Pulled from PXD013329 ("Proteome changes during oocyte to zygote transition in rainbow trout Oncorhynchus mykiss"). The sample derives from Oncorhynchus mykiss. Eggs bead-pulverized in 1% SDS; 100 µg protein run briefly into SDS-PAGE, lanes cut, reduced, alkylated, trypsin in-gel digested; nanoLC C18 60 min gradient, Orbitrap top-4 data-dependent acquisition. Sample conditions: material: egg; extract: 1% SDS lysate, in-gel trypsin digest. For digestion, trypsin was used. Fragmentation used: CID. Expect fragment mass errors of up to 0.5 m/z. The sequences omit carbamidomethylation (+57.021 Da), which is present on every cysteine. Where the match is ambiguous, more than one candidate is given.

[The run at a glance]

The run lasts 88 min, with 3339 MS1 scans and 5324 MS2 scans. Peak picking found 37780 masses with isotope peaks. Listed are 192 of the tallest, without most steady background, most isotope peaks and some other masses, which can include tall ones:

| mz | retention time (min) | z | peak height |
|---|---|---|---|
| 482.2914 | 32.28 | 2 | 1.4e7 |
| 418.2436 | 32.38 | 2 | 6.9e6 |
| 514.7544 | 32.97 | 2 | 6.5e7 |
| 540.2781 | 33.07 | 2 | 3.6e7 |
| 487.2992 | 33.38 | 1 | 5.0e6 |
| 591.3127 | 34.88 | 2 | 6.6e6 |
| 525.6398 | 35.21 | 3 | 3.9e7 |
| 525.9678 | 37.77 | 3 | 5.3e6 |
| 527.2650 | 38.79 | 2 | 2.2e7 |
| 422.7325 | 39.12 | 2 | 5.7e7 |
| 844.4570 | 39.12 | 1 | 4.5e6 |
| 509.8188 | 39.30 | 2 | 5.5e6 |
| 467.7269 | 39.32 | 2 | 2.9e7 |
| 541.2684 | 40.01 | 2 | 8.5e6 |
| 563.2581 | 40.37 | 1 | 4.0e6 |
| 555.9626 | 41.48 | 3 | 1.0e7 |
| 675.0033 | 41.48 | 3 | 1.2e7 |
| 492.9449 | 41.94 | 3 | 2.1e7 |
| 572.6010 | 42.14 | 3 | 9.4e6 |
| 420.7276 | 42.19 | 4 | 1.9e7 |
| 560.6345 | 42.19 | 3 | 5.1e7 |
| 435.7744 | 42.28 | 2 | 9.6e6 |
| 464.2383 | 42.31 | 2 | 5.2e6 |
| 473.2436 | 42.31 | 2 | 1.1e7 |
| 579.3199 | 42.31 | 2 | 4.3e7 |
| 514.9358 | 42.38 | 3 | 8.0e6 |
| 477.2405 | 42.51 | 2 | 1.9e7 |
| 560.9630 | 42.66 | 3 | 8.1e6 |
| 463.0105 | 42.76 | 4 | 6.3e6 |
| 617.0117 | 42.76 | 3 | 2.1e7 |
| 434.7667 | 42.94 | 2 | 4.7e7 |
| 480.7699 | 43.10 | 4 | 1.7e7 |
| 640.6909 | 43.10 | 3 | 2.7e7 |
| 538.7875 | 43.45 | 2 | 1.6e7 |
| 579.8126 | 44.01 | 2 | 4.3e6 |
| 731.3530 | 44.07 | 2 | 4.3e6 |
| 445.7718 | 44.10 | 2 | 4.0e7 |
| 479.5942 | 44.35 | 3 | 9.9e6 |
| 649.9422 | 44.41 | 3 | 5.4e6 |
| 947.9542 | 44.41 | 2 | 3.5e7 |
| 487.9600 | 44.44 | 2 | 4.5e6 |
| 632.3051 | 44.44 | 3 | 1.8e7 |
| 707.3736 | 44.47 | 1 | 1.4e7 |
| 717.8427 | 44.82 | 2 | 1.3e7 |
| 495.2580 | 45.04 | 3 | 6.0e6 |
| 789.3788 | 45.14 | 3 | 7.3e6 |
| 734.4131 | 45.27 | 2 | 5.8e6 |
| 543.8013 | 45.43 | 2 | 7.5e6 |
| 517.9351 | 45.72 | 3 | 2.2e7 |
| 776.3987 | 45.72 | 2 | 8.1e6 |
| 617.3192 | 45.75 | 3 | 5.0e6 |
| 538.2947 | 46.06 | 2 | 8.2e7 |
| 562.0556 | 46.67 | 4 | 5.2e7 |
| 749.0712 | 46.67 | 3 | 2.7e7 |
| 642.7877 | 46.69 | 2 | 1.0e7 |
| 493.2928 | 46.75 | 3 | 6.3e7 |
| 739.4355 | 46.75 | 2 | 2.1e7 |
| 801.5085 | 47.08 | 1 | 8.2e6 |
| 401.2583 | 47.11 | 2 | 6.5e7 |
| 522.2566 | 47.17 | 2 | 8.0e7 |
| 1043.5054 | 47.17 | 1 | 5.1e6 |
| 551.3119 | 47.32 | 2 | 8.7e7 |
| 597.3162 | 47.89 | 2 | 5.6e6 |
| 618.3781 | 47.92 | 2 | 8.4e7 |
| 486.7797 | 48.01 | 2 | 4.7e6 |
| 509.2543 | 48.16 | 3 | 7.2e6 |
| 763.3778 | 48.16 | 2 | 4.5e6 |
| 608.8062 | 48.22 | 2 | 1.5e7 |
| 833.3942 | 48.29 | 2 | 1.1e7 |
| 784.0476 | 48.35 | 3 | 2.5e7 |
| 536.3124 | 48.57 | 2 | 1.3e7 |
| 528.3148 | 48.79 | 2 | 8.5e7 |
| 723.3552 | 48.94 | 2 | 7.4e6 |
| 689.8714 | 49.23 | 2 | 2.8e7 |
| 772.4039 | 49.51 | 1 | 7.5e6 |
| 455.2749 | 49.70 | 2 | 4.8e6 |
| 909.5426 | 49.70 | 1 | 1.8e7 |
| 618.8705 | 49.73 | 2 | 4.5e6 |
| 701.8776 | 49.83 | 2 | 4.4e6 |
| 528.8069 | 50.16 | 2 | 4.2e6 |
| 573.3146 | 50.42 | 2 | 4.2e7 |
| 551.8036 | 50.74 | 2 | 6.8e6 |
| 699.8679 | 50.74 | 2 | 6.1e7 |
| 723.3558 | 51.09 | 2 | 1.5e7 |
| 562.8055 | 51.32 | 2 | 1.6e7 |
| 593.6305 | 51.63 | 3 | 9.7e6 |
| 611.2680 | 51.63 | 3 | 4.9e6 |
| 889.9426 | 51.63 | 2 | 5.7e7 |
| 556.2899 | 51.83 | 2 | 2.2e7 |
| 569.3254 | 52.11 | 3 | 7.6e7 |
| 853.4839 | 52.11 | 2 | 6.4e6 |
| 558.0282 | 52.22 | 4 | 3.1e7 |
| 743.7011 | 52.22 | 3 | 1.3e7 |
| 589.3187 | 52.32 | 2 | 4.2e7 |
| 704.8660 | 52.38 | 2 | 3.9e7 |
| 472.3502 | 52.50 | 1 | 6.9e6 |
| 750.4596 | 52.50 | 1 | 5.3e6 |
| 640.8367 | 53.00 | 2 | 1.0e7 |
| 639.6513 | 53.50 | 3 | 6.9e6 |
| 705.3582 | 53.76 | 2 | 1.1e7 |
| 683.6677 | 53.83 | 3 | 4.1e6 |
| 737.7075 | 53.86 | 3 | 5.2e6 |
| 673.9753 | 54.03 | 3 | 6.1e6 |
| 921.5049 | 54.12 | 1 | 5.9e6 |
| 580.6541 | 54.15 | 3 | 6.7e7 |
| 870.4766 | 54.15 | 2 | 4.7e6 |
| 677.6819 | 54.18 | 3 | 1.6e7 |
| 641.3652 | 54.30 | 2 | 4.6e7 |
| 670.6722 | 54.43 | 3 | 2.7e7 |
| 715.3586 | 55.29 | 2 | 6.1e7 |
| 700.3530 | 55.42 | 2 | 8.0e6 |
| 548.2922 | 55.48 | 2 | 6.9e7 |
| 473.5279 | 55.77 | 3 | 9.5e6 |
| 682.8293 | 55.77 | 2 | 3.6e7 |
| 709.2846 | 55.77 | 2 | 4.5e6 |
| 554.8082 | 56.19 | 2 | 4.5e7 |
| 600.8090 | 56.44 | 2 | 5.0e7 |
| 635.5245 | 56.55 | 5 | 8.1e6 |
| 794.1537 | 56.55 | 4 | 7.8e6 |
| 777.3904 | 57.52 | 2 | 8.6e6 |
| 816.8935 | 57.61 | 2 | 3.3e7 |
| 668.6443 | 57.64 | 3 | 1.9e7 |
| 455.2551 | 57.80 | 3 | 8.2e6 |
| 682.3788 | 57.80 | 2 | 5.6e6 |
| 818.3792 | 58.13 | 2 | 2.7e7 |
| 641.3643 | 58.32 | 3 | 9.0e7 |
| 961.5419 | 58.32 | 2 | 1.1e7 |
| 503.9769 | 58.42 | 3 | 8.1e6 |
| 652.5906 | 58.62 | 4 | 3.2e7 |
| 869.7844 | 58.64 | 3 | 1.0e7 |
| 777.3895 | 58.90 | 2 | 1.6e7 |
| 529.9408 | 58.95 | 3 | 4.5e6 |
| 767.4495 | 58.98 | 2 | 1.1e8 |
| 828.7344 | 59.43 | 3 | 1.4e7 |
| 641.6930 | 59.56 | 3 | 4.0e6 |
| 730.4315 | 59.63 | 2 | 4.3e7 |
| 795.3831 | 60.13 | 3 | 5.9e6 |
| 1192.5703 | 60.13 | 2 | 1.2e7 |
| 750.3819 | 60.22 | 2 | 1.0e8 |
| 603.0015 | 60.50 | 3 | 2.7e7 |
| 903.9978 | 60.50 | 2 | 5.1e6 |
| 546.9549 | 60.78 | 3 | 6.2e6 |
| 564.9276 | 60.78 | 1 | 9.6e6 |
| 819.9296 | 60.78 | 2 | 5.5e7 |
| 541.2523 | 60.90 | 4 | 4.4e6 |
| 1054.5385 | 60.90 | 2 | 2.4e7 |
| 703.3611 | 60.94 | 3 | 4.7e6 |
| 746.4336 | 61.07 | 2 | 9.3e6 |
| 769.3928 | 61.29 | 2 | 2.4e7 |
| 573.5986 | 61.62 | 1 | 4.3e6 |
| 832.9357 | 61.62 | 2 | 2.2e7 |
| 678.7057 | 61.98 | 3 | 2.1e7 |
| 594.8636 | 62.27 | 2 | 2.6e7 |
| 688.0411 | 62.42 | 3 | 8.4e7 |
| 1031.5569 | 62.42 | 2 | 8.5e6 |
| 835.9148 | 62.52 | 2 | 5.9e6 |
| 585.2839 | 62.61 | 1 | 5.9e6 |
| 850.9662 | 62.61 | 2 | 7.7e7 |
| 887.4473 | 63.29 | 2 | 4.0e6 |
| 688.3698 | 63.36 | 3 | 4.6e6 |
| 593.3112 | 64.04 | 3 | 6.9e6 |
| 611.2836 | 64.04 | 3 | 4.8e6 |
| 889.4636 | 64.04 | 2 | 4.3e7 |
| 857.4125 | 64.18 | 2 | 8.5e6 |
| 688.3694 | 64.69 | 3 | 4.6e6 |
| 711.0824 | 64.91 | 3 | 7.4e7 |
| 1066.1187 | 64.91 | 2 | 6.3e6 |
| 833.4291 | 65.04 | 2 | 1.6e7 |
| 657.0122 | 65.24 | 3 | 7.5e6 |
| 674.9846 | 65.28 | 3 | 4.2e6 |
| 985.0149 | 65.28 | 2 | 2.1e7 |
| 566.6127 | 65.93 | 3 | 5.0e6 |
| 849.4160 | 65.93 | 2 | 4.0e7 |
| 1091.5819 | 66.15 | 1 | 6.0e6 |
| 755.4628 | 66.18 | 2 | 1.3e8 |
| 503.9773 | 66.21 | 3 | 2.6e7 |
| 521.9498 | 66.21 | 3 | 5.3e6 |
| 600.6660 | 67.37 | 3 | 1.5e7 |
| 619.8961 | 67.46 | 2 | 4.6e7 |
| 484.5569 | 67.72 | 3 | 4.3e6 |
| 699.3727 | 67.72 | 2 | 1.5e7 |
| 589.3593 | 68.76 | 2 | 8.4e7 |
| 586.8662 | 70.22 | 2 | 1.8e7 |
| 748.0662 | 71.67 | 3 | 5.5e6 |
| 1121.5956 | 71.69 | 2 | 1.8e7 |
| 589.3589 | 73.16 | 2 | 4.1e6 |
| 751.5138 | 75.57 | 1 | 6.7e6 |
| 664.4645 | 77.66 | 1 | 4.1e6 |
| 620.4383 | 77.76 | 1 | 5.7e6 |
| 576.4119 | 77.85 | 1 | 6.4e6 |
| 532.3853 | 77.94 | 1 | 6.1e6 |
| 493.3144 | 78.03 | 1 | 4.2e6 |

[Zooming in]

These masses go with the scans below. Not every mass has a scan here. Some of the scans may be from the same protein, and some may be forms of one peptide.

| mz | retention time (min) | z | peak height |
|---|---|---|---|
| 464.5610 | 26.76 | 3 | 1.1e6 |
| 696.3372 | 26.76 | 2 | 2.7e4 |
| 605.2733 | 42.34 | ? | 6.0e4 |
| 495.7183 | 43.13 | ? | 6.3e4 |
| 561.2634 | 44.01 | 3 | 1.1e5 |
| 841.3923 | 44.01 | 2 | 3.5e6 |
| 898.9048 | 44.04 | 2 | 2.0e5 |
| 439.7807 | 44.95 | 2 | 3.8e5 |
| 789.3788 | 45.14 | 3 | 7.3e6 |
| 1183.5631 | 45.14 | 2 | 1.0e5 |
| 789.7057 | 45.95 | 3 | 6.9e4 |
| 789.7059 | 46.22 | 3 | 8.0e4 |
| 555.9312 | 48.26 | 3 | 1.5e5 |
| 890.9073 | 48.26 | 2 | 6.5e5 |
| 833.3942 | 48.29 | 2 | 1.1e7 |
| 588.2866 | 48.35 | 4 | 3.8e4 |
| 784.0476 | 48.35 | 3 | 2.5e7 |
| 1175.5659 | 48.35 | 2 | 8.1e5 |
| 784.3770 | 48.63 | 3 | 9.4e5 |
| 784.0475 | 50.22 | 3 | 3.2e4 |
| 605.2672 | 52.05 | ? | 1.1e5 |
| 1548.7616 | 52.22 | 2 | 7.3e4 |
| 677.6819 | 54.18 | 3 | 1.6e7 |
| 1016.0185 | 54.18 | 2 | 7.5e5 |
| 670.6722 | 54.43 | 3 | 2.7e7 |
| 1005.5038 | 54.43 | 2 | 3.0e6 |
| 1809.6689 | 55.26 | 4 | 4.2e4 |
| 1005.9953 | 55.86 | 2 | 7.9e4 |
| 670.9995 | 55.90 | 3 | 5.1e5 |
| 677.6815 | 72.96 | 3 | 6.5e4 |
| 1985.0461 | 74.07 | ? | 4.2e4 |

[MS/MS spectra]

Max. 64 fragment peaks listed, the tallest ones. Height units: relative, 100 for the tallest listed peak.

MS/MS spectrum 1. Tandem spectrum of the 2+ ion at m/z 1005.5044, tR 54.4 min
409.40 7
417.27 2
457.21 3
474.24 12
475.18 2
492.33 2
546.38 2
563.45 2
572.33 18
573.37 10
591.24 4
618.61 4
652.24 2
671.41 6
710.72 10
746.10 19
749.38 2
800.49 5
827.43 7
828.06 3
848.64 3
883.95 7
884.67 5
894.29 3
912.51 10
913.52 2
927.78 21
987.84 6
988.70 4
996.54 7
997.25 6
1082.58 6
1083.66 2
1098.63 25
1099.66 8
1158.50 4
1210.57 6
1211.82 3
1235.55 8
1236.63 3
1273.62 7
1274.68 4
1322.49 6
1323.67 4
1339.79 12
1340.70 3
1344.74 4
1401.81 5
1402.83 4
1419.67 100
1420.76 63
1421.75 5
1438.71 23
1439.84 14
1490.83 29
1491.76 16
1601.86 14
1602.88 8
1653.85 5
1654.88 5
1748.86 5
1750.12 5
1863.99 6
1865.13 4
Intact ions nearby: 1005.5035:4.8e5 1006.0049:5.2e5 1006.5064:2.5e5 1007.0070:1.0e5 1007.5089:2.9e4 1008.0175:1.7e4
Fragment assignments:
y3: 409.40
y4: 572.33
y5: 671.41
y6: 800.49
y9: 1098.63
y10: 1235.55
y10(2+): 618.61
y12: 1419.67
y12(2+): 710.72
y13: 1490.83
y13(2+): 746.10
y14: 1653.85
y14(2+): 827.43
y15(2+): 883.95
y16(2+): 927.78
b6: 591.24
b9: 912.51
b11: 1082.58
b12: 1210.57
b13: 1339.79
b14: 1438.71
b15: 1601.86
b17: 1863.99
y12-H2O: 1401.81
a5: 492.33
a6: 563.45
parent-H2O(2+): 996.54
b9+i: 913.52
b11+i: 1083.66
y9+i: 1099.66
y10+i: 1236.63
b13+i: 1340.70
y12-H2O+i: 1402.83
y12+i: 1420.76
b14+i: 1439.84
y13+i: 1491.76
b15+i: 1602.88
y14+i: 1654.88
b17+i: 1865.13
ID: GVSLYAPSHGLQEVYFDK [almost certain]
From: Vitellogenin (vtg1, Q92093)

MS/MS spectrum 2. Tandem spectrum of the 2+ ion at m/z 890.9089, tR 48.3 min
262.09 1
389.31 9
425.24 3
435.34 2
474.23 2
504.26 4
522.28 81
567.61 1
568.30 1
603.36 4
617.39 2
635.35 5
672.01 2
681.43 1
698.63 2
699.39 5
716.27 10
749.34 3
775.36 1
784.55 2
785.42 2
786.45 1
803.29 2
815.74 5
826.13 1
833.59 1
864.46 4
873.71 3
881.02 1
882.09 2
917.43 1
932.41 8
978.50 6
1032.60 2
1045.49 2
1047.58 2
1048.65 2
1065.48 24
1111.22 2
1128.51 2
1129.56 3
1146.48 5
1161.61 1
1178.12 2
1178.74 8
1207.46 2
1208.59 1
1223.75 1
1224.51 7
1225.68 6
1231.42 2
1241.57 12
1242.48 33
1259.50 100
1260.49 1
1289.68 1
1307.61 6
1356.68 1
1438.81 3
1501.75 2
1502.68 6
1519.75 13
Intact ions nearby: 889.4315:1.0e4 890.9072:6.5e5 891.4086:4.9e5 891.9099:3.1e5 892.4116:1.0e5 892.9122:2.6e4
Fragment assignments:
y3: 425.24
y4: 522.28
y5: 635.35
y6: 749.34
y7: 864.46
y8: 978.50
y9: 1065.48
y11: 1307.61
y12: 1438.81
b5: 603.36
b6: 716.27
b8: 917.43
b10: 1146.48
b11: 1259.50
b13: 1519.75
y4-H2O: 504.26
y5-H2O: 617.39
b6-NH3: 699.39
b10-H2O: 1128.51
b10-NH3: 1129.56
b11-H2O: 1241.57
b11-NH3: 1242.48
b13-H2O: 1501.75
b13-NH3: 1502.68
parent-H2O(2+): 882.09
b11+i: 1260.49
ID: VNEMEISNDNLPYKD [almost certain]
From: Vitellogenin (vtg1, Q92093)

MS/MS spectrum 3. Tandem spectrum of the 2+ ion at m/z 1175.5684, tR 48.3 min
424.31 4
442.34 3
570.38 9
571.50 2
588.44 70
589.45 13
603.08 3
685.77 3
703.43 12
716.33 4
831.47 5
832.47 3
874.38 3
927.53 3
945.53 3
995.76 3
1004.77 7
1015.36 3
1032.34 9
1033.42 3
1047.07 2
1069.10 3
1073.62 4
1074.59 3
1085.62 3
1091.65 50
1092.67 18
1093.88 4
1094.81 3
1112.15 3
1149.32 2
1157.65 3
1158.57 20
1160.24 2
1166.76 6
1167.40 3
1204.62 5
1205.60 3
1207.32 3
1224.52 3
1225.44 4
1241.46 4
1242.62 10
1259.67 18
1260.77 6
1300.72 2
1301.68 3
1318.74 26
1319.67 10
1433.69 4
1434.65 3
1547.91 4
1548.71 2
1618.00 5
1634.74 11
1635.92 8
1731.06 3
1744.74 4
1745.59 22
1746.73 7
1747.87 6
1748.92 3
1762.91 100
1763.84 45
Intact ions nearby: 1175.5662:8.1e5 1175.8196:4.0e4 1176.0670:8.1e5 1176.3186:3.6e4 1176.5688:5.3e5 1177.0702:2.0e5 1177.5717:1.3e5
Compared with scan 2, the neutral mass is about 569.32 Da heavier. Recurring here: that scan's b6 and b11. Moved by the same mass: scan 2's y4 to 1091.65 (y10 here), y5 to 1204.62 (y11 here), y6 to 1318.74 (y12 here), y7 to 1433.69 (y13 here), y8 to 1547.91 (y14 here).
Fragment assignments:
y6: 588.44
y7: 703.43
y8: 831.47
y10: 1091.65
y11: 1204.62
y12: 1318.74
y13: 1433.69
y14: 1547.91
y15: 1634.74
y19(2+): 1069.10
b6: 716.33
b9: 1032.34
b11: 1259.67
b15: 1762.91
y6-H2O: 570.38
y10-H2O: 1073.62
y12-H2O: 1300.72
y12-NH3: 1301.68
b9-NH3: 1015.36
b11-H2O: 1241.46
b11-NH3: 1242.62
b15-H2O: 1744.74
parent-H2O(2+): 1166.76
y6-H2O+i: 571.50
y6+i: 589.45
y8+i: 832.47
b9+i: 1033.42
y10+i: 1092.67
y11+i: 1205.60
b11+i: 1260.77
y12+i: 1319.67
y13+i: 1434.65
y15+i: 1635.92
b15+i: 1763.84
ID: VNEMEISNDNLPYKDPSGSIK [almost certain]
From: Vitellogenin (vtg1, Q92093)

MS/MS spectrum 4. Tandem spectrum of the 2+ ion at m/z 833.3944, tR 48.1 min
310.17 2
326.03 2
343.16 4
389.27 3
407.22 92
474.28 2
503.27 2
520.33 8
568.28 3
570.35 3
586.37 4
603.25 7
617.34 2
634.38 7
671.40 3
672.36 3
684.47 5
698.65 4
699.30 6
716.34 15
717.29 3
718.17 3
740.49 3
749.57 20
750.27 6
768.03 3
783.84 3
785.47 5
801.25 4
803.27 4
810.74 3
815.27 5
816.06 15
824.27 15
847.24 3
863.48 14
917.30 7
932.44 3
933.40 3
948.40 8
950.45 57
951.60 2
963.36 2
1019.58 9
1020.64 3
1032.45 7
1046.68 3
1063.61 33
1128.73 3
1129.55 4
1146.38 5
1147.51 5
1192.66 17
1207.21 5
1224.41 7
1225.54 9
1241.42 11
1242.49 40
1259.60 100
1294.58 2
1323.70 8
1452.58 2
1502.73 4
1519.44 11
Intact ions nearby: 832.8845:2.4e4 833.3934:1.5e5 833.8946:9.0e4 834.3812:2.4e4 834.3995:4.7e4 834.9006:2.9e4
Relative to scan 2, the neutral mass is about 115.03 Da lighter. The peaks in common include that scan's b5, b6, b8, b10 and b11. Shifted by that mass: that scan's y3 to 310.17 (y2 here), y4 to 407.22 (y3 here), y5 to 520.33 (y4 here), y6 to 634.38 (y5 here), y7 to 749.57 (y6 here).
Fragment assignments:
y2: 310.17
y3: 407.22
y4: 520.33
y5: 634.38
y6: 749.57
y7: 863.48
y8: 950.45
y9: 1063.61
y10: 1192.66
y11: 1323.70
y13(2+): 783.84
b3: 343.16
b4: 474.28
b5: 603.25
b6: 716.34
b7: 803.27
b8: 917.30
b9: 1032.45
b10: 1146.38
b11: 1259.60
y3-H2O: 389.27
y4-NH3: 503.27
y5-NH3: 617.34
y8-H2O: 932.44
b5-NH3: 586.37
b6-NH3: 699.30
b7-H2O: 785.47
b10-NH3: 1129.55
b11-H2O: 1241.42
b11-NH3: 1242.49
b13-NH3: 1502.73
parent-H2O(2+): 824.27
b6+i: 717.29
y8+i: 951.60
b10+i: 1147.51
ID: VNEMEISNDNLPYK [almost certain]
From: Vitellogenin (vtg1, Q92093)

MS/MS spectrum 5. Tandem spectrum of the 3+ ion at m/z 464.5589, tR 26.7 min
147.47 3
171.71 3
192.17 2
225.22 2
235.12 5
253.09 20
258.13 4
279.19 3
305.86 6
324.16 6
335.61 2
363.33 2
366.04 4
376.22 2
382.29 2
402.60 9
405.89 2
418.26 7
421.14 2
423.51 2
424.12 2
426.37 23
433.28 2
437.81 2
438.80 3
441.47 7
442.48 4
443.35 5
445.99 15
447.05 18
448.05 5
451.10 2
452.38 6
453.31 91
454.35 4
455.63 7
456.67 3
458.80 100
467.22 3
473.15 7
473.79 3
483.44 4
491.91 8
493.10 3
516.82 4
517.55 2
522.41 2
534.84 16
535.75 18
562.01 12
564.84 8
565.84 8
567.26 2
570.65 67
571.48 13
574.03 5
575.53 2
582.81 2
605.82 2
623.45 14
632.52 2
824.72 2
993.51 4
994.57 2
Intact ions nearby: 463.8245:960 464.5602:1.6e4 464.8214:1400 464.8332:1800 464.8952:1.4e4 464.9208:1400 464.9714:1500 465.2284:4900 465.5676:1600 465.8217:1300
Fragment assignments:
y9(2+): 534.84
y10(2+): 570.65
y11(3+): 426.37
b2: 253.09
b3: 324.16
b9(2+): 516.82
b11(2+): 623.45
b2-H2O: 235.12
parent-H2O(3+): 458.80
ID: DHASEQNHINVK [almost certain]
From: Vitellogenin (vtg1, Q92093)

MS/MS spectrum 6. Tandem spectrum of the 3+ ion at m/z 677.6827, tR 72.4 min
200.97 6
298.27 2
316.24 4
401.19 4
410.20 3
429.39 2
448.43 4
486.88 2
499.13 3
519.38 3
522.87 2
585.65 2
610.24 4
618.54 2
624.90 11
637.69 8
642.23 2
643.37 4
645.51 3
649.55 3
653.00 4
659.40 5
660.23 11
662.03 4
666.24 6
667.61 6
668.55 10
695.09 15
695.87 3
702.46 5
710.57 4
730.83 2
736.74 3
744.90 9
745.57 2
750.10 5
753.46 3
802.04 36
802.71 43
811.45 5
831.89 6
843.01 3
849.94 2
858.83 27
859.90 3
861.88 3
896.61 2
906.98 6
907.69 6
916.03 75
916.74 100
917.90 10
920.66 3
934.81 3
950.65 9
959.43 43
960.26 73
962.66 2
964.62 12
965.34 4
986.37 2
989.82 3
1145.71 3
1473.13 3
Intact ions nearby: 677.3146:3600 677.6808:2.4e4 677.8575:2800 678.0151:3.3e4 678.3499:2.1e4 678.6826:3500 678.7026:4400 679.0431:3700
Fragment assignments:
y8: 896.61
y11(2+): 637.69
y12(2+): 695.09
y14(2+): 802.04
y15(2+): 858.83
y16(2+): 916.03
y17(2+): 959.43
b2: 200.97
b3: 316.24
b4: 429.39
b6: 643.37
y17-H2O(2+): 950.65
ID: ISDIDVDLYTEDHGVIVK [highly likely]
From: Vitellogenin (vtg1, Q92093)

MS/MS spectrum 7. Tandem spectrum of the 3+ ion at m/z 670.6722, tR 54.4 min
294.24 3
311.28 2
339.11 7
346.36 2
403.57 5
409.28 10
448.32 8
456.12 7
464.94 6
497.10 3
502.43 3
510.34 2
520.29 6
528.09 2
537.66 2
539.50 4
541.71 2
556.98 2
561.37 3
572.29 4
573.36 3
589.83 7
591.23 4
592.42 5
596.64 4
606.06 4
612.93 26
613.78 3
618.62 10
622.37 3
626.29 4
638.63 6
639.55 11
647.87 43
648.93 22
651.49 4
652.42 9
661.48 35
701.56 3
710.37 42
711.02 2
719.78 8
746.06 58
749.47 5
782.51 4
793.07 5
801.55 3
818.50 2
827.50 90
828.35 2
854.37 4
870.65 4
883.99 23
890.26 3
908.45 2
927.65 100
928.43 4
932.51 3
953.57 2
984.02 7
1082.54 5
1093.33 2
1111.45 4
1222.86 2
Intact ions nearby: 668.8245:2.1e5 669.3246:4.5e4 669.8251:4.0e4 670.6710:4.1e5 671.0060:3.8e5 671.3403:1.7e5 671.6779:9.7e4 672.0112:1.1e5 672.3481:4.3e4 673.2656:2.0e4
The same neutral mass as scan 1, in a different charge state and at about the same time. Recurring here: that scan's y3, y4, y10(2+), y12(2+), y13(2+), y14(2+), y15(2+) and y16(2+).
Fragment assignments:
y3: 409.28
y4: 572.29
y10(2+): 618.62
y12(2+): 710.37
y13(2+): 746.06
y14(2+): 827.50
y15(2+): 883.99
y16(2+): 927.65
b5: 520.29
b6: 591.23
b11: 1082.54
b12(2+): 606.06
b14(2+): 719.78
b15(2+): 801.55
b17(2+): 932.51
y16-H2O(3+): 612.93
b4-H2O: 339.11
b13-H2O(2+) or y11(2+): 661.48
ID: GVSLYAPSHGLQEVYFDK [almost certain]
From: Vitellogenin (vtg1, Q92093)

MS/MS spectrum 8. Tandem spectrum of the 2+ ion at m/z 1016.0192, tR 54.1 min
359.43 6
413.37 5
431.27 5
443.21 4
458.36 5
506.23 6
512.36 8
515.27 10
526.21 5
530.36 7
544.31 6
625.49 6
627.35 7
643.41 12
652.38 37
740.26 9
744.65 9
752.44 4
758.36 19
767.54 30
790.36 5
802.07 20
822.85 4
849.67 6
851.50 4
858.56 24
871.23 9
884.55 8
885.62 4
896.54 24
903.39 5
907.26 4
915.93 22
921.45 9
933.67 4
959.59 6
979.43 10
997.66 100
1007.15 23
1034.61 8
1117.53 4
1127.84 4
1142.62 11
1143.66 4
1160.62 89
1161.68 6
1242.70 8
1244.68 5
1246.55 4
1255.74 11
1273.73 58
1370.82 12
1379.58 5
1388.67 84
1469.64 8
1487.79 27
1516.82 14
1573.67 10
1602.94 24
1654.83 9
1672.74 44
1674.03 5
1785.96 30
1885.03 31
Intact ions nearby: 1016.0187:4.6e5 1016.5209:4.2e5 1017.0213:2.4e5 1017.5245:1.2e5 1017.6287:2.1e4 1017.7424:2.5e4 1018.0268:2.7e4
Same neutral mass as scan 6, at another charge, but 18 min earlier. Recurring here: scan 6's b6, y8, y14(2+), y15(2+), y16(2+) and y17(2+).
Fragment assignments:
y3: 359.43
y4: 458.36
y5: 515.27
y6: 652.38
y7: 767.54
y8: 896.54
y9: 997.66
y10: 1160.62
y11: 1273.73
y12: 1388.67
y13: 1487.79
y13(2+): 744.65
y14: 1602.94
y14(2+): 802.07
y15(2+): 858.56
y16(2+): 915.93
y17(2+): 959.59
b5: 544.31
b6: 643.41
b7: 758.36
b8: 871.23
b9: 1034.61
b12: 1379.58
b13: 1516.82
b14: 1573.67
b15: 1672.74
b16: 1785.96
b17: 1885.03
y9-H2O: 979.43
y10-H2O: 1142.62
y11-H2O: 1255.74
y12-H2O: 1370.82
y15-H2O(2+): 849.67
b5-H2O: 526.21
b6-H2O: 625.49
b7-H2O: 740.26
b10-H2O: 1117.53
b11-H2O: 1246.55
b15-H2O: 1654.83
parent-H2O(2+): 1007.15
y10+i: 1161.68
ID: ISDIDVDLYTEDHGVIVK [almost certain]
From: Vitellogenin (vtg1, Q92093)

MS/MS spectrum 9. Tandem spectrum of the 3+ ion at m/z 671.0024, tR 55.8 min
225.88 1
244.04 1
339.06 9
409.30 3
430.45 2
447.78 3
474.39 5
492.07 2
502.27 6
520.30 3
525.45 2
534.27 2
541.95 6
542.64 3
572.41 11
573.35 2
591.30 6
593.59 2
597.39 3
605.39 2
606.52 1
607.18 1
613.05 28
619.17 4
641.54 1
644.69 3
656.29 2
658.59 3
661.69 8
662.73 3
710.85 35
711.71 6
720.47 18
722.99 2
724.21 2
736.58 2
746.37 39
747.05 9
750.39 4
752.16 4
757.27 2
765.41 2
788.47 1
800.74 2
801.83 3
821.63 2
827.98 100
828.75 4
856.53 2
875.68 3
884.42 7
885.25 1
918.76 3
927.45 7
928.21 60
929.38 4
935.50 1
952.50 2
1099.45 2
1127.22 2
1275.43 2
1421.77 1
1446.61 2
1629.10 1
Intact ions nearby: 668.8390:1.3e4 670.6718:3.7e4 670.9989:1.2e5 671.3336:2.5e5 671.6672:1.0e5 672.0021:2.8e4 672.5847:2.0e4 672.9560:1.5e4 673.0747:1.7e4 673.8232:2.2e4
Relative to scan 7, the neutral mass is about 0.99 Da heavier. Shared peaks include that scan's b6, b15(2+), y3, y4, y12(2+), y13(2+), y14(2+) and y15(2+).
Fragment assignments:
y3: 409.30
y4: 572.41
y9: 1099.45
y12(2+): 710.85
y12(3+): 474.39
y13(2+): 746.37
y14(2+): 827.98
y15(2+): 884.42
y16(2+): 928.21
b5: 520.30
b6: 591.30
b14(2+): 720.47
b15(2+): 801.83
y16-H2O(3+): 613.05
b4-H2O: 339.06
b5-H2O: 502.27
b9-H2O(2+): 447.78
b12-H2O(2+): 597.39
ID: GVSLYAPSHGLQ[Deamidated]EVYFDK [almost certain]
From: Vitellogenin (vtg1, Q92093)

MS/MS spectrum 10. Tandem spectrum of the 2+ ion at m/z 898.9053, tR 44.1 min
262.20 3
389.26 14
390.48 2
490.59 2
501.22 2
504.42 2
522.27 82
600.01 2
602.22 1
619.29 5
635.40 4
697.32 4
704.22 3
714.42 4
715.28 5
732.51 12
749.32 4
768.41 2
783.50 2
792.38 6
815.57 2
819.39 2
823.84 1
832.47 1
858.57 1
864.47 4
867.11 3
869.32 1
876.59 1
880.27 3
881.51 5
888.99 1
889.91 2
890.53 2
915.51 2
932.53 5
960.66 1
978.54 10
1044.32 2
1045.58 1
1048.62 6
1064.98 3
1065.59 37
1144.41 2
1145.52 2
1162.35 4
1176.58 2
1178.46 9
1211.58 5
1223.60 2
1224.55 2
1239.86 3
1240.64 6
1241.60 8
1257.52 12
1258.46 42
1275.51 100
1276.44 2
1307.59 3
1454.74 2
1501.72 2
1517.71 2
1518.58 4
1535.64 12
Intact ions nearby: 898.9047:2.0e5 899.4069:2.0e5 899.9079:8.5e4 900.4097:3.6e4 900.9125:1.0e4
Against scan 2, the neutral mass is about 15.99 Da heavier. Shared peaks include scan 2's y4, y5, y6, y7, y8, y9 and y11. Moved by the same mass: that scan's b5 to 619.29, b6 to 732.51, b10 to 1162.35, b11 to 1275.51, b13 to 1535.64.
Fragment assignments:
y2: 262.20
y4: 522.27
y5: 635.40
y6: 749.32
y7: 864.47
y8: 978.54
y9: 1065.59
y10: 1178.46
y11: 1307.59
y13(2+): 792.38
b5: 619.29
b6: 732.51
b7: 819.39
b10: 1162.35
b11: 1275.51
b13: 1535.64
y4-H2O: 504.42
y13-H2O(2+): 783.50
b6-H2O: 714.42
b6-NH3: 715.28
b10-NH3: 1145.52
b11-H2O: 1257.52
b11-NH3: 1258.46
b13-H2O: 1517.71
b13-NH3: 1518.58
parent-H2O(2+): 889.91
b11+i: 1276.44
ID: VNEM[Oxidation]EISNDNLPYKD [almost certain]
From: Vitellogenin (vtg1, Q92093)

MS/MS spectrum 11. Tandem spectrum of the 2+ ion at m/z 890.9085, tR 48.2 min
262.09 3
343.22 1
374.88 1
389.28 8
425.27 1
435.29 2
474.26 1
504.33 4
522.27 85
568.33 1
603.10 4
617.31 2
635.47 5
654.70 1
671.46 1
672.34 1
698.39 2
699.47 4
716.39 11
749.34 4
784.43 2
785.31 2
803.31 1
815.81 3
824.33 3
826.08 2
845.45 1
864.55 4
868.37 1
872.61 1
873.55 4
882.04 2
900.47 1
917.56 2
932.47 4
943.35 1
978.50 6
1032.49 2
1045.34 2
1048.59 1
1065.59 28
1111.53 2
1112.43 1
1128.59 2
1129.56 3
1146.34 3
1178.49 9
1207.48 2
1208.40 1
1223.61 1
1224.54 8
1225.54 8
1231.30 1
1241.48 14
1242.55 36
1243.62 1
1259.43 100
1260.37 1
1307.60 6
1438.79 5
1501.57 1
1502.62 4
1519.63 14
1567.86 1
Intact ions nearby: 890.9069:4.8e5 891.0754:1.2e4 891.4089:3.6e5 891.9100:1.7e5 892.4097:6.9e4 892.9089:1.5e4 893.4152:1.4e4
Same precursor as scan 2 and at about the same time. Recurring here: that scan's y4, y5, y6, y7, y8, y9, y11 and y12.
Fragment assignments:
y2: 262.09
y4: 522.27
y5: 635.47
y6: 749.34
y7: 864.55
y8: 978.50
y9: 1065.59
y10: 1178.49
y11: 1307.60
y12: 1438.79
y13(2+): 784.43
b5: 603.10
b6: 716.39
b9: 1032.49
b10: 1146.34
b11: 1259.43
b13: 1519.63
y4-H2O: 504.33
y5-H2O: 617.31
b6-NH3: 699.47
b10-NH3: 1129.56
b11-H2O: 1241.48
b11-NH3: 1242.55
b13-NH3: 1502.62
parent-H2O(2+): 882.04
b11-NH3+i: 1243.62
b11+i: 1260.37
ID: VNEMEISNDNLPYKD [almost certain]
From: Vitellogenin (vtg1, Q92093)

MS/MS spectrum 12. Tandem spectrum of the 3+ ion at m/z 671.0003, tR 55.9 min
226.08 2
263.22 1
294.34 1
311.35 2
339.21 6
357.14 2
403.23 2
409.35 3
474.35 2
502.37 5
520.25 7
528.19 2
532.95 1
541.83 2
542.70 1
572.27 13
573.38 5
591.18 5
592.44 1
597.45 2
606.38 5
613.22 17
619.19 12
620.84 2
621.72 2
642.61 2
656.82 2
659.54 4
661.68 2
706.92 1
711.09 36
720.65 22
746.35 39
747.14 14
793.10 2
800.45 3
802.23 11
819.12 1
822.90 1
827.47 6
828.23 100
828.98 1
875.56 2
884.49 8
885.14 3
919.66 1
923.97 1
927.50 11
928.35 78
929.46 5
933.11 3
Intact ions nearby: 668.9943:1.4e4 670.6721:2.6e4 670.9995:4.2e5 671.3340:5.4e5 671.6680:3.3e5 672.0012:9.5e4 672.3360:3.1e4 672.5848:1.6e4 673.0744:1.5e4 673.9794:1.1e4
Same precursor as scan 9 and at about the same time. Shared peaks include scan 9's b15(2+), y3, y4, y12(2+), y13(2+), y14(2+), y15(2+) and y16(2+).
Fragment assignments:
y3: 409.35
y4: 572.27
y6: 800.45
y12(2+): 711.09
y13(2+): 746.35
y14(2+): 828.23
y15(2+): 884.49
y16(2+): 928.35
b5: 520.25
b6: 591.18
b12(2+): 606.38
b14(2+): 720.65
b15(2+): 802.23
b17(2+): 933.11
b4-H2O: 339.21
b5-H2O: 502.37
b12-H2O(2+): 597.45
y16(3+) or y10(2+): 619.19
ID: GVSLYAPSHGLQ[Deamidated]EVYFDK [almost certain]
From: Vitellogenin (vtg1, Q92093)

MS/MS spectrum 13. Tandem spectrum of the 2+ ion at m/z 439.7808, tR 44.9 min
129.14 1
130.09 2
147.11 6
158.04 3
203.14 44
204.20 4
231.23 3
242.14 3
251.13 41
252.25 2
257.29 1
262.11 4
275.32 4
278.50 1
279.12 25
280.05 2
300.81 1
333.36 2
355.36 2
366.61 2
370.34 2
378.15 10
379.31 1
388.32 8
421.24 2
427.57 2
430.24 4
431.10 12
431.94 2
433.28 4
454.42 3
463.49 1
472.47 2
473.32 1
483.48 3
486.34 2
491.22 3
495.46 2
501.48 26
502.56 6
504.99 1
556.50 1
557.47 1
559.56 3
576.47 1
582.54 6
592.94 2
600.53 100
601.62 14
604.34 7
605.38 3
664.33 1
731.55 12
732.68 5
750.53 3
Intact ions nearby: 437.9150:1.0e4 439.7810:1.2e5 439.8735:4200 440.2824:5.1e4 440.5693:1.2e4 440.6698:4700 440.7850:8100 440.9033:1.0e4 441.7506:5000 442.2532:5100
Fragment assignments:
y1: 147.11
y2: 275.32
y3: 388.32
y4: 501.48
y5: 600.53
y6: 731.55
b2: 279.12
b3: 378.15
b4: 491.22
b5: 604.34
a2: 251.13
parent-H2O(2+): 431.10
b3+i: 379.31
y4+i: 502.56
y5+i: 601.62
b5+i: 605.38
y6+i: 732.68
ID: FMVLLKK [highly likely]
From: Vitellogenin (vtg1, Q92093)

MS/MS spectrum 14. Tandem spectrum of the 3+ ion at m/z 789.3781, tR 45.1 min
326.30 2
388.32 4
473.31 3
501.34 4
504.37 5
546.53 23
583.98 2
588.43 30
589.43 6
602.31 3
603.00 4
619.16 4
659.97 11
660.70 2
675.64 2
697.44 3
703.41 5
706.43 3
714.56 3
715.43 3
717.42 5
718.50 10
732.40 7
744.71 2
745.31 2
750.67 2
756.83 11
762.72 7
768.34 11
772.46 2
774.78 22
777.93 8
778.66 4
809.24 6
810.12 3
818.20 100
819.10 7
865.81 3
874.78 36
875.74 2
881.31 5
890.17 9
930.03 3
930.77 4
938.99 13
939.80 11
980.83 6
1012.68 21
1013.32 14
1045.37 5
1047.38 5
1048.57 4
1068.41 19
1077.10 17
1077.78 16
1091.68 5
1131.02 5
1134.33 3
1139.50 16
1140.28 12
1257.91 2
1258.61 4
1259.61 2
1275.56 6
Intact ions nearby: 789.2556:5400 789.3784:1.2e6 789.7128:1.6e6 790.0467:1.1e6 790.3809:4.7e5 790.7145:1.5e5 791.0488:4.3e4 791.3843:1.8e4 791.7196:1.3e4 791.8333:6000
Compared with scan 3, this peptide measures about 15.99 Da heavier. Recurring here: that scan's y6, y7 and y10. Shifted by that mass, divided by the ion's charge: scan 3's b6 to 732.40, b11 to 1275.56, y19(2+) to 1077.10.
Fragment assignments:
y6: 588.43
y7: 703.41
y10: 1091.68
y10(2+): 546.53
y11(2+): 603.00
y12(2+): 659.97
y13(2+): 717.42
y14(2+): 774.78
y15(2+): 818.20
y16(2+): 874.78
y18(2+): 1012.68
y19(2+): 1077.10
y19(3+): 718.50
y20(2+): 1134.33
y20(3+): 756.83
b5: 619.16
b6: 732.40
b11: 1275.56
b13(2+): 768.34
b15(2+): 890.17
b5-NH3: 602.31
y19-H2O(2+) or y19-NH3(2+): 1068.41
y6+i: 589.43
ID: VNEM[Oxidation]EISNDNLPYKDPSGSIK [almost certain]
From: Vitellogenin (vtg1, Q92093)

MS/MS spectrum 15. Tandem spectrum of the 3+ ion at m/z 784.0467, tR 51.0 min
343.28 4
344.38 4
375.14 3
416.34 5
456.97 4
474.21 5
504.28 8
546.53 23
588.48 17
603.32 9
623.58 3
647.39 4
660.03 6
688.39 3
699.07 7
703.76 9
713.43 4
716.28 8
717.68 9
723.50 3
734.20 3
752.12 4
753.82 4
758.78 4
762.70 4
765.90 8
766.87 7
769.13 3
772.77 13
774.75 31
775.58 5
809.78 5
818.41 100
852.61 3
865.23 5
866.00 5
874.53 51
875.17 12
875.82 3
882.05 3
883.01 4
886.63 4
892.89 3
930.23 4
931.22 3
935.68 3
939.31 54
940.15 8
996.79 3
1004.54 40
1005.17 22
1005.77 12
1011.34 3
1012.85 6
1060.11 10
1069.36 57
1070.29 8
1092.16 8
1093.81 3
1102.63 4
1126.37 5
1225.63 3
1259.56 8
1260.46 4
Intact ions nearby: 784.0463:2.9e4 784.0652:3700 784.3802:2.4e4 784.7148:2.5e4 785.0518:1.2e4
The same neutral mass as scan 3, in a different charge state, but 3 min later. Shared peaks include scan 3's b6, b11, y6 and y19(2+).
Fragment assignments:
y6: 588.48
y10(2+): 546.53
y12(2+): 660.03
y13(2+): 717.68
y14(2+): 774.75
y16(2+): 874.53
y17(2+): 939.31
y18(2+): 1004.54
y19(2+): 1069.36
b3: 343.28
b4: 474.21
b5: 603.32
b6: 716.28
b11: 1259.56
b15(2+): 882.05
b20(2+): 1102.63
y19-H2O(2+): 1060.11
b11+i: 1260.46
ID: VNEMEISNDNLPYKDPSGSIK [almost certain]
From: Vitellogenin (vtg1, Q92093)

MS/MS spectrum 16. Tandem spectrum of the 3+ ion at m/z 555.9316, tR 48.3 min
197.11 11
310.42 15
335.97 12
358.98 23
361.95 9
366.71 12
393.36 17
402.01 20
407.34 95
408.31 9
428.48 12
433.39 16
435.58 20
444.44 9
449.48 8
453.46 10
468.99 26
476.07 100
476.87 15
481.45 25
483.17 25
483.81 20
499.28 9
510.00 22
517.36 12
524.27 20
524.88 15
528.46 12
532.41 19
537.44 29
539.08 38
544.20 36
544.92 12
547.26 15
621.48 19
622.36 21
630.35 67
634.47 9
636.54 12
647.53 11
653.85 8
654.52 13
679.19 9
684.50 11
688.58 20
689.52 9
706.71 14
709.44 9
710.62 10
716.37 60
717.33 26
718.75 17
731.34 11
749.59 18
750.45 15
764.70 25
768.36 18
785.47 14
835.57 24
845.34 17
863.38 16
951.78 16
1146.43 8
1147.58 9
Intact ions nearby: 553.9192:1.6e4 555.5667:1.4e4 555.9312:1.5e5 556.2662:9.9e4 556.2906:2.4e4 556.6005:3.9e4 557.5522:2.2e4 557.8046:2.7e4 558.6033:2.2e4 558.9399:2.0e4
Same neutral mass as scan 4, at another charge and at about the same time. The peaks in common include that scan's b6, b10, y2, y3, y5, y6 and y7.
Fragment assignments:
y2: 310.42
y3: 407.34
y5: 634.47
y6: 749.59
y7: 863.38
y8(2+): 476.07
y9(2+): 532.41
b6: 716.37
b10: 1146.43
b11(2+): 630.35
b12(2+): 679.19
b2-NH3: 197.11
b7-H2O(2+): 393.36
b11-H2O(2+): 621.48
y3+i: 408.31
b6+i: 717.33
ID: VNEMEISNDNLPYK [almost certain]
From: Vitellogenin (vtg1, Q92093)

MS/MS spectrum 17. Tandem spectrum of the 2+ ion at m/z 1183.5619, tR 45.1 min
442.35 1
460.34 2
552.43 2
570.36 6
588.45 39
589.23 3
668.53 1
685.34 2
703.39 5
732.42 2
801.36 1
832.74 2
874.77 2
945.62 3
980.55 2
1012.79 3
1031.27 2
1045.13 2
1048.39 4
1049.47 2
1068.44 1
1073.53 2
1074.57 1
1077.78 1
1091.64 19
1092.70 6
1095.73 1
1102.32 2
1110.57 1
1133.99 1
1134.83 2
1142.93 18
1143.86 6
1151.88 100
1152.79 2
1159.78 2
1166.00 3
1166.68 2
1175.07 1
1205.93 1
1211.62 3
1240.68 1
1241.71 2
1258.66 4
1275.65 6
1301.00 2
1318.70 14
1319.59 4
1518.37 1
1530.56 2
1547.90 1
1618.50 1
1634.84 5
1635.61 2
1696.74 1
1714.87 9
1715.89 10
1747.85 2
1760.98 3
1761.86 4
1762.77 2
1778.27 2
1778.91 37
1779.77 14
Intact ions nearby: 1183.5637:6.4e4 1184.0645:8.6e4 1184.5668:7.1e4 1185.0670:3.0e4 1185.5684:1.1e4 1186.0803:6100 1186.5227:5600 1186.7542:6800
The same neutral mass as scan 14, at another charge and at about the same time. The peaks in common include scan 14's b11, y6, y7, y10 and y18(2+).
Fragment assignments:
y6: 588.45
y7: 703.39
y10: 1091.64
y12: 1318.70
y15: 1634.84
y16: 1747.85
y18(2+): 1012.79
b9: 1048.39
b11: 1275.65
b15: 1778.91
y6-H2O: 570.36
b11-NH3: 1258.66
b15-H2O: 1760.98
b15-NH3: 1761.86
b9+i: 1049.47
y10+i: 1092.70
y12+i: 1319.59
b15-NH3+i: 1762.77
b15+i: 1779.77
ID: VNEM[Oxidation]EISNDNLPYKDPSGSIK [almost certain]
From: Vitellogenin (vtg1, Q92093)

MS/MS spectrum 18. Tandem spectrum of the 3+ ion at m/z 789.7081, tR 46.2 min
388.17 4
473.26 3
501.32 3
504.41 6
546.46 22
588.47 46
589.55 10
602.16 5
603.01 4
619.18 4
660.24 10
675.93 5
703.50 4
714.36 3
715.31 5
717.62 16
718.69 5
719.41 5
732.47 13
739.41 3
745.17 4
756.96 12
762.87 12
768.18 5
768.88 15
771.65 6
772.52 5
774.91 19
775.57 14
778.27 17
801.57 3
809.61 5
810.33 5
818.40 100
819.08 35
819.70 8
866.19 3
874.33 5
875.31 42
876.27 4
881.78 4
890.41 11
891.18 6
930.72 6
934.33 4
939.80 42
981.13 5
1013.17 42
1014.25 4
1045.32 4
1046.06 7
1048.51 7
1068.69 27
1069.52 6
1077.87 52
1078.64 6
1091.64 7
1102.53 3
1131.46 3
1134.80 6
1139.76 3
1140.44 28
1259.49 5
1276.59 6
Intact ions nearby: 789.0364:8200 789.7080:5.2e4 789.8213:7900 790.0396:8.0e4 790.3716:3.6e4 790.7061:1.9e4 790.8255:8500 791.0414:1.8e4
Against scan 14, this peptide measures about 0.99 Da heavier. Shared peaks include that scan's y10, y10(2+), y12(2+), y14(2+), y15(2+), y18(2+), y20(2+) and y20(3+).
Fragment assignments:
y6: 588.47
y7: 703.50
y10: 1091.64
y10(2+): 546.46
y12(2+): 660.24
y14(2+): 774.91
y15(2+): 818.40
y16(2+): 875.31
y17(2+): 939.80
y18(2+): 1013.17
y19(2+): 1077.87
y20(2+): 1134.80
y20(3+): 756.96
b6: 732.47
b9: 1048.51
b11: 1276.59
b13(2+): 768.88
b15(2+): 890.41
y19-H2O(2+): 1068.69
y6+i: 589.55
ID: VNEM[Oxidation]EISNDN[Deamidated]LPYKDPSGSIK [about even]; VNEM[Oxidation]EISN[Deamidated]DNLPYKDPSGSIK [about even]
The site of the modification is ambiguous.
From: Vitellogenin (vtg1, Q92093)

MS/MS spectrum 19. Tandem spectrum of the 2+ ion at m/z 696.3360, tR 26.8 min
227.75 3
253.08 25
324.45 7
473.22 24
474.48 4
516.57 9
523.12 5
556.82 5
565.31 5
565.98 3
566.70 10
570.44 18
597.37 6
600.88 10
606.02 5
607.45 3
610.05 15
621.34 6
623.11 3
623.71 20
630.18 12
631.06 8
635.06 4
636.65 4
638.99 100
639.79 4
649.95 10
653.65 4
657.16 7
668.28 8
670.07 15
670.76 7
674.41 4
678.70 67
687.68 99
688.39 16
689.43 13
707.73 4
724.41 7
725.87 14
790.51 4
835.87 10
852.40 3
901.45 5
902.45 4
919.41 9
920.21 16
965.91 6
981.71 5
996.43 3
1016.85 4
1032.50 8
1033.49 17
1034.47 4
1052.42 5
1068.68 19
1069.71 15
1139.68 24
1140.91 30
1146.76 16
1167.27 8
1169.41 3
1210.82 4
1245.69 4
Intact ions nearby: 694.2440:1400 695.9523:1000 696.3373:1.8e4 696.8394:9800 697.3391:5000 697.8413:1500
Fragment assignments:
y4: 473.22
y6: 724.41
y7: 852.40
y8: 981.71
y9: 1068.68
y10: 1139.68
y10(2+): 570.44
y11(2+): 638.99
b2: 253.08
b6: 668.28
b8: 919.41
b9: 1032.50
b10: 1146.76
b11: 1245.69
b8-H2O: 901.45
parent-H2O(2+): 687.68
y9+i: 1069.71
ID: DHASEQNHINVK [almost certain]
From: Vitellogenin (vtg1, Q92093)

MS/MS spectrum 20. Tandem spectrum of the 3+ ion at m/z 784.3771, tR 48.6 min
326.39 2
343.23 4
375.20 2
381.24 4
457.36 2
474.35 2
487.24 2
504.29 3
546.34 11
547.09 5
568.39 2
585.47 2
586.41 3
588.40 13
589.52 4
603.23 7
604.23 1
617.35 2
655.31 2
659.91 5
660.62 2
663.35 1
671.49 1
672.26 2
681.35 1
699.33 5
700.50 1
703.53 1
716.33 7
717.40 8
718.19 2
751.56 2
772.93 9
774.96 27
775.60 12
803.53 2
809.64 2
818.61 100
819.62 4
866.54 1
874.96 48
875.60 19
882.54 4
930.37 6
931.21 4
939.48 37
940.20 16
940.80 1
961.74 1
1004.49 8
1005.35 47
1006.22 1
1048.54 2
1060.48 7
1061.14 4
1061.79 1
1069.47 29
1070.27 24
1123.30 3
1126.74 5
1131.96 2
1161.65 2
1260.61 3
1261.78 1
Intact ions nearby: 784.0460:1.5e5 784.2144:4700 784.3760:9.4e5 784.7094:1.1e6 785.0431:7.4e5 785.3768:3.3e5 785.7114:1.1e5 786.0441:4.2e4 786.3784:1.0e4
Against scan 3, this peptide measures about 0.99 Da heavier. The peaks in common include scan 3's b6, y6 and y19(2+).
Fragment assignments:
y6: 588.40
y12(2+): 659.91
y13(2+): 717.40
y14(2+): 774.96
y15(2+): 818.61
y16(2+): 874.96
y17(2+): 939.48
y18(2+): 1005.35
y19(2+): 1069.47
y20(2+): 1126.74
b3: 343.23
b5: 603.23
b6: 716.33
b11: 1260.61
b15(2+): 882.54
y19-H2O(2+): 1060.48
b6-NH3: 699.33
y10(2+) or y15(3+): 546.34
y6+i: 589.52
b5+i: 604.23
b6-NH3+i: 700.50
b11+i: 1261.78
ID: VNEMEISN[Deamidated]DNLPYKDPSGSIK [highly likely]; VNEMEISNDN[Deamidated]LPYKDPSGSIK [less likely]
The site of the modification is ambiguous.
From: Vitellogenin (vtg1, Q92093)

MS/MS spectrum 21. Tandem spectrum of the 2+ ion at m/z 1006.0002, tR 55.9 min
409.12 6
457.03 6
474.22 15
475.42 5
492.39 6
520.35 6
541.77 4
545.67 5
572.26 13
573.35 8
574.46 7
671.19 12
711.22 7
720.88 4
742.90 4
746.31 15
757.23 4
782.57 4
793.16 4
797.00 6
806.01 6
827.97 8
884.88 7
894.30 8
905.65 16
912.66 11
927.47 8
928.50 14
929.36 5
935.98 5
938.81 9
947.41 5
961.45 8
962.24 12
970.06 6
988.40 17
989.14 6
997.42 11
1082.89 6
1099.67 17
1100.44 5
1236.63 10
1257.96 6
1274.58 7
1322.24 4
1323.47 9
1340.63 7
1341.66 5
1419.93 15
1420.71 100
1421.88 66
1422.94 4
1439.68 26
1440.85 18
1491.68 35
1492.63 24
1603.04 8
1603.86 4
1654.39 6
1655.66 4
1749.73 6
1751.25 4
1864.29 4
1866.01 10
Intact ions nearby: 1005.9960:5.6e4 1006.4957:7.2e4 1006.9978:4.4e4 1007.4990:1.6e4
Same neutral mass as scan 9, in a different charge state and at about the same time. The peaks in common include that scan's b5, y3, y4, y9, y13(2+) and y14(2+).
Fragment assignments:
y3: 409.12
y4: 572.26
y9: 1099.67
y10: 1236.63
y11: 1323.47
y12: 1420.71
y13: 1491.68
y13(2+): 746.31
y14(2+): 827.97
b5: 520.35
b9: 912.66
b13: 1340.63
b14: 1439.68
b15: 1603.04
b8-H2O: 757.23
a5: 492.39
y5 or b13(2+): 671.19
b13+i: 1341.66
y12+i: 1421.88
b14+i: 1440.85
y13+i: 1492.63
b15+i: 1603.86
ID: GVSLYAPSHGLQ[Deamidated]EVYFDK [highly likely]
From: Vitellogenin (vtg1, Q92093)

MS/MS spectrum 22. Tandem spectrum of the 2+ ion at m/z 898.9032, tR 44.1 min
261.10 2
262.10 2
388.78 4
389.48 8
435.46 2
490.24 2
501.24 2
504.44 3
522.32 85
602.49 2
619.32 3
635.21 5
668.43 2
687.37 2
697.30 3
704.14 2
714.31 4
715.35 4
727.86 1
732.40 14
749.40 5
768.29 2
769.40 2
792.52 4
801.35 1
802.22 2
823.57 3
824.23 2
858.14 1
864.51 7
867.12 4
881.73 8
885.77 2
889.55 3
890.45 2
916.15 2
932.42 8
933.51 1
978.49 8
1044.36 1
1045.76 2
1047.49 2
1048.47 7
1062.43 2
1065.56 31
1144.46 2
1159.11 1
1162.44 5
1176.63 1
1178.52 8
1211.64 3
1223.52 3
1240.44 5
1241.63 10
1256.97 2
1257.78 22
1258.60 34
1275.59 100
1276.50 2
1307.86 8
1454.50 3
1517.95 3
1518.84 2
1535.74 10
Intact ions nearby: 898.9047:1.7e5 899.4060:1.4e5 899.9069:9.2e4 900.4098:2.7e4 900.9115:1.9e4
The same precursor as scan 10 and at about the same time. Shared peaks include that scan's y2, y4, y6, y7, y8, y9, y10 and y13(2+).
Fragment assignments:
y2: 262.10
y4: 522.32
y6: 749.40
y7: 864.51
y8: 978.49
y9: 1065.56
y10: 1178.52
y13(2+): 792.52
b4: 490.24
b5: 619.32
b6: 732.40
b10: 1162.44
b11: 1275.59
b13: 1535.74
y9-H2O: 1047.49
b6-H2O: 714.31
b6-NH3: 715.35
b7-H2O: 801.35
b10-H2O: 1144.46
b11-H2O: 1257.78
b11-NH3: 1258.60
b11+i: 1276.50
ID: VNEM[Oxidation]EISNDNLPYKD [almost certain]
From: Vitellogenin (vtg1, Q92093)

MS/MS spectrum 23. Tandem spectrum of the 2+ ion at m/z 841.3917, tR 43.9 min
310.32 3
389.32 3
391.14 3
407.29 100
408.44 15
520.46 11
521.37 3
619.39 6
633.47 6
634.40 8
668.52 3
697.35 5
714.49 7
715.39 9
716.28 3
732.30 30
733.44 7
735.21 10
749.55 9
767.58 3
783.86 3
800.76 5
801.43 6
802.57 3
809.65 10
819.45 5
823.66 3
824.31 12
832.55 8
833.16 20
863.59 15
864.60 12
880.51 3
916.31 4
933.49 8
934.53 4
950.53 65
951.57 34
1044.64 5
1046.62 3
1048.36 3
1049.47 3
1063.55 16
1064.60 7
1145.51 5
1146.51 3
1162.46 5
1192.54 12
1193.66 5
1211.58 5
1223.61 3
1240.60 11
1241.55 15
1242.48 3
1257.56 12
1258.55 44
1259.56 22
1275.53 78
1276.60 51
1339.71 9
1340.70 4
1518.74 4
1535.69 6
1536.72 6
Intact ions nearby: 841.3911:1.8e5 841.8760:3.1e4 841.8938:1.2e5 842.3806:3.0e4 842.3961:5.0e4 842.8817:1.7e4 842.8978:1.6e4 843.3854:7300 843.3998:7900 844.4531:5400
Compared with scan 4, the neutral mass is about 15.99 Da heavier. The peaks in common include that scan's y3, y4, y5, y6, y7, y8, y9 and y10. Moved by the same mass: scan 4's b5 to 619.39, b6 to 732.30, b7 to 819.45, b9 to 1048.36, b10 to 1162.46.
Fragment assignments:
y2: 310.32
y3: 407.29
y4: 520.46
y5: 634.40
y6: 749.55
y7: 863.59
y8: 950.53
y9: 1063.55
y10: 1192.54
y11: 1339.71
y12(2+): 735.21
b5: 619.39
b6: 732.30
b7: 819.45
b9: 1048.36
b10: 1162.46
b11: 1275.53
b13: 1535.69
y3-H2O: 389.32
y9-NH3: 1046.62
b6-H2O: 714.49
b6-NH3: 715.39
b7-H2O: 801.43
b8-NH3: 916.31
b10-NH3: 1145.51
b11-H2O: 1257.56
b11-NH3: 1258.55
b13-NH3: 1518.74
parent-H2O(2+): 832.55
y3+i: 408.44
y4+i: 521.37
b6-NH3+i: 716.28
b6+i: 733.44
b7-H2O+i: 802.57
y8+i: 951.57
b9+i: 1049.47
y9+i: 1064.60
b10-NH3+i: 1146.51
y10+i: 1193.66
b11-NH3+i: 1259.56
b11+i: 1276.60
y11+i: 1340.70
b13+i: 1536.72
ID: VNEM[Oxidation]EISNDNLPYK [almost certain]
From: Vitellogenin (vtg1, Q92093)

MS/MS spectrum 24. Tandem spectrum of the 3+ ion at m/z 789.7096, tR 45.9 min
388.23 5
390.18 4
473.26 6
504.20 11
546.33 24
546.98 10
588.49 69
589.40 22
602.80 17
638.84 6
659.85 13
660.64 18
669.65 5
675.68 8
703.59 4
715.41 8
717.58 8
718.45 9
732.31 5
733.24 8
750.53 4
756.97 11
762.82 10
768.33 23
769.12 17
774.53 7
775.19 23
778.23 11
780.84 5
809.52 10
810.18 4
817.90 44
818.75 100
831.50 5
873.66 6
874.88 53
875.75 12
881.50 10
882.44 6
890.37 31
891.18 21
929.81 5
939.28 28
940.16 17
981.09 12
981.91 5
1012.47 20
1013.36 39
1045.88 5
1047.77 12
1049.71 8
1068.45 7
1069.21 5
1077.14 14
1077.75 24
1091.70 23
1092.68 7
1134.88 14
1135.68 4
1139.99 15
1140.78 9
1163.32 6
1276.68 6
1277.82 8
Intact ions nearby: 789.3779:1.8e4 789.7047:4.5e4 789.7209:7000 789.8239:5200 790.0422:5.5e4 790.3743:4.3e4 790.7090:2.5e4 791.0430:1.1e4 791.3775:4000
Relative to scan 14, this peptide measures about 0.99 Da heavier. Shared peaks include scan 14's y13(2+), y14(2+), y15(2+), y16(2+), y18(2+), y19(2+), y19(3+) and y20(3+).
Fragment assignments:
y6: 588.49
y8: 831.50
y10: 1091.70
y10(2+): 546.33
y11(2+): 602.80
y12(2+): 659.85
y13(2+): 717.58
y14(2+): 774.53
y15(2+): 817.90
y16(2+): 874.88
y18(2+): 1012.47
y18(3+): 675.68
y19(2+): 1077.14
y19(3+): 718.45
y20(2+): 1134.88
y20(3+): 756.97
b6: 733.24
b10: 1163.32
b11: 1276.68
b11(2+): 638.84
b15(2+): 890.37
b6-H2O: 715.41
b15-H2O(2+): 881.50
y17(2+) or b16(2+): 939.28
y6+i: 589.40
y10+i: 1092.68
ID: VN[Deamidated]EM[Oxidation]EISNDNLPYKDPSGSIK [more likely than not]; VNEM[Oxidation]EISN[Deamidated]DNLPYKDPSGSIK [less likely]
The site of the modification is ambiguous.
From: Vitellogenin (vtg1, Q92093)

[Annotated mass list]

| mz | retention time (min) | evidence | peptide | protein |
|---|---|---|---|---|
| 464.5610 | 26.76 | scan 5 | DHASEQNHINVK | vtg1 |
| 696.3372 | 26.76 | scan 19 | DHASEQNHINVK | vtg1 |
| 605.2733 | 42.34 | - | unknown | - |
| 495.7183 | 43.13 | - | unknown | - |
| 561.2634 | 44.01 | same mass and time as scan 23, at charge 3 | VNEM[Oxidation]EISNDNLPYK | vtg1 |
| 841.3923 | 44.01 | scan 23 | VNEM[Oxidation]EISNDNLPYK | vtg1 |
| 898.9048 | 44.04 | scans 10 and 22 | VNEM[Oxidation]EISNDNLPYKD | vtg1 |
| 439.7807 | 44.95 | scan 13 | FMVLLKK | vtg1 |
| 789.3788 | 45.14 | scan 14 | VNEM[Oxidation]EISNDNLPYKDPSGSIK | vtg1 |
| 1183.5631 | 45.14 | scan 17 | VNEM[Oxidation]EISNDNLPYKDPSGSIK | vtg1 |
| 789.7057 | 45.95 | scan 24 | VN[Deamidated]EM[Oxidation]EISNDNLPYKDPSGSIK (site uncertain) | vtg1 |
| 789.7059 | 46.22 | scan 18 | VNEM[Oxidation]EISNDN[Deamidated]LPYKDPSGSIK (site uncertain) | vtg1 |
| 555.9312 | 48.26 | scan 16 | VNEMEISNDNLPYK | vtg1 |
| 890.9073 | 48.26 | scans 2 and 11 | VNEMEISNDNLPYKD | vtg1 |
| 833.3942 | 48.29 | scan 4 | VNEMEISNDNLPYK | vtg1 |
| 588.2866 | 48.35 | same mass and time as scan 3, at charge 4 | VNEMEISNDNLPYKDPSGSIK | vtg1 |
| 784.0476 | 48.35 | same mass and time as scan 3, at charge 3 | VNEMEISNDNLPYKDPSGSIK | vtg1 |
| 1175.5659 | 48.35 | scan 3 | VNEMEISNDNLPYKDPSGSIK | vtg1 |
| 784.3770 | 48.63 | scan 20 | VNEMEISN[Deamidated]DNLPYKDPSGSIK (site uncertain) | vtg1 |
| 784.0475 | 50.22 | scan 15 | VNEMEISNDNLPYKDPSGSIK | vtg1 |
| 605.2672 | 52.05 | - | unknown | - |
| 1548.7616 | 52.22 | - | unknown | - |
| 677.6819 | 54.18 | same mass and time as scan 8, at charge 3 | ISDIDVDLYTEDHGVIVK | vtg1 |
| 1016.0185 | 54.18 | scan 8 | ISDIDVDLYTEDHGVIVK | vtg1 |
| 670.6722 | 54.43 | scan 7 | GVSLYAPSHGLQEVYFDK | vtg1 |
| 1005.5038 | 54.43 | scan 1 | GVSLYAPSHGLQEVYFDK | vtg1 |
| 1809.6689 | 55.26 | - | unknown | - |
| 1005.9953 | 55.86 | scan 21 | GVSLYAPSHGLQ[Deamidated]EVYFDK | vtg1 |
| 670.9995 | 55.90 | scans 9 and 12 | GVSLYAPSHGLQ[Deamidated]EVYFDK | vtg1 |
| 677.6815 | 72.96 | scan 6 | ISDIDVDLYTEDHGVIVK | vtg1 |
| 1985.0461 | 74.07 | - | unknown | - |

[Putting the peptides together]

- Scans 1, 2, 3, 4, 5, 6, 7, 8, 9, 10, 11, 12, 13, 14, 15, 16, 17, 18, 19, 20, 21, 22, 23 and 24: 7 peptides of Vitellogenin (vtg1, Q92093). These scans cover residues 1428-1485 and 1492-1509 of its 1659 residues.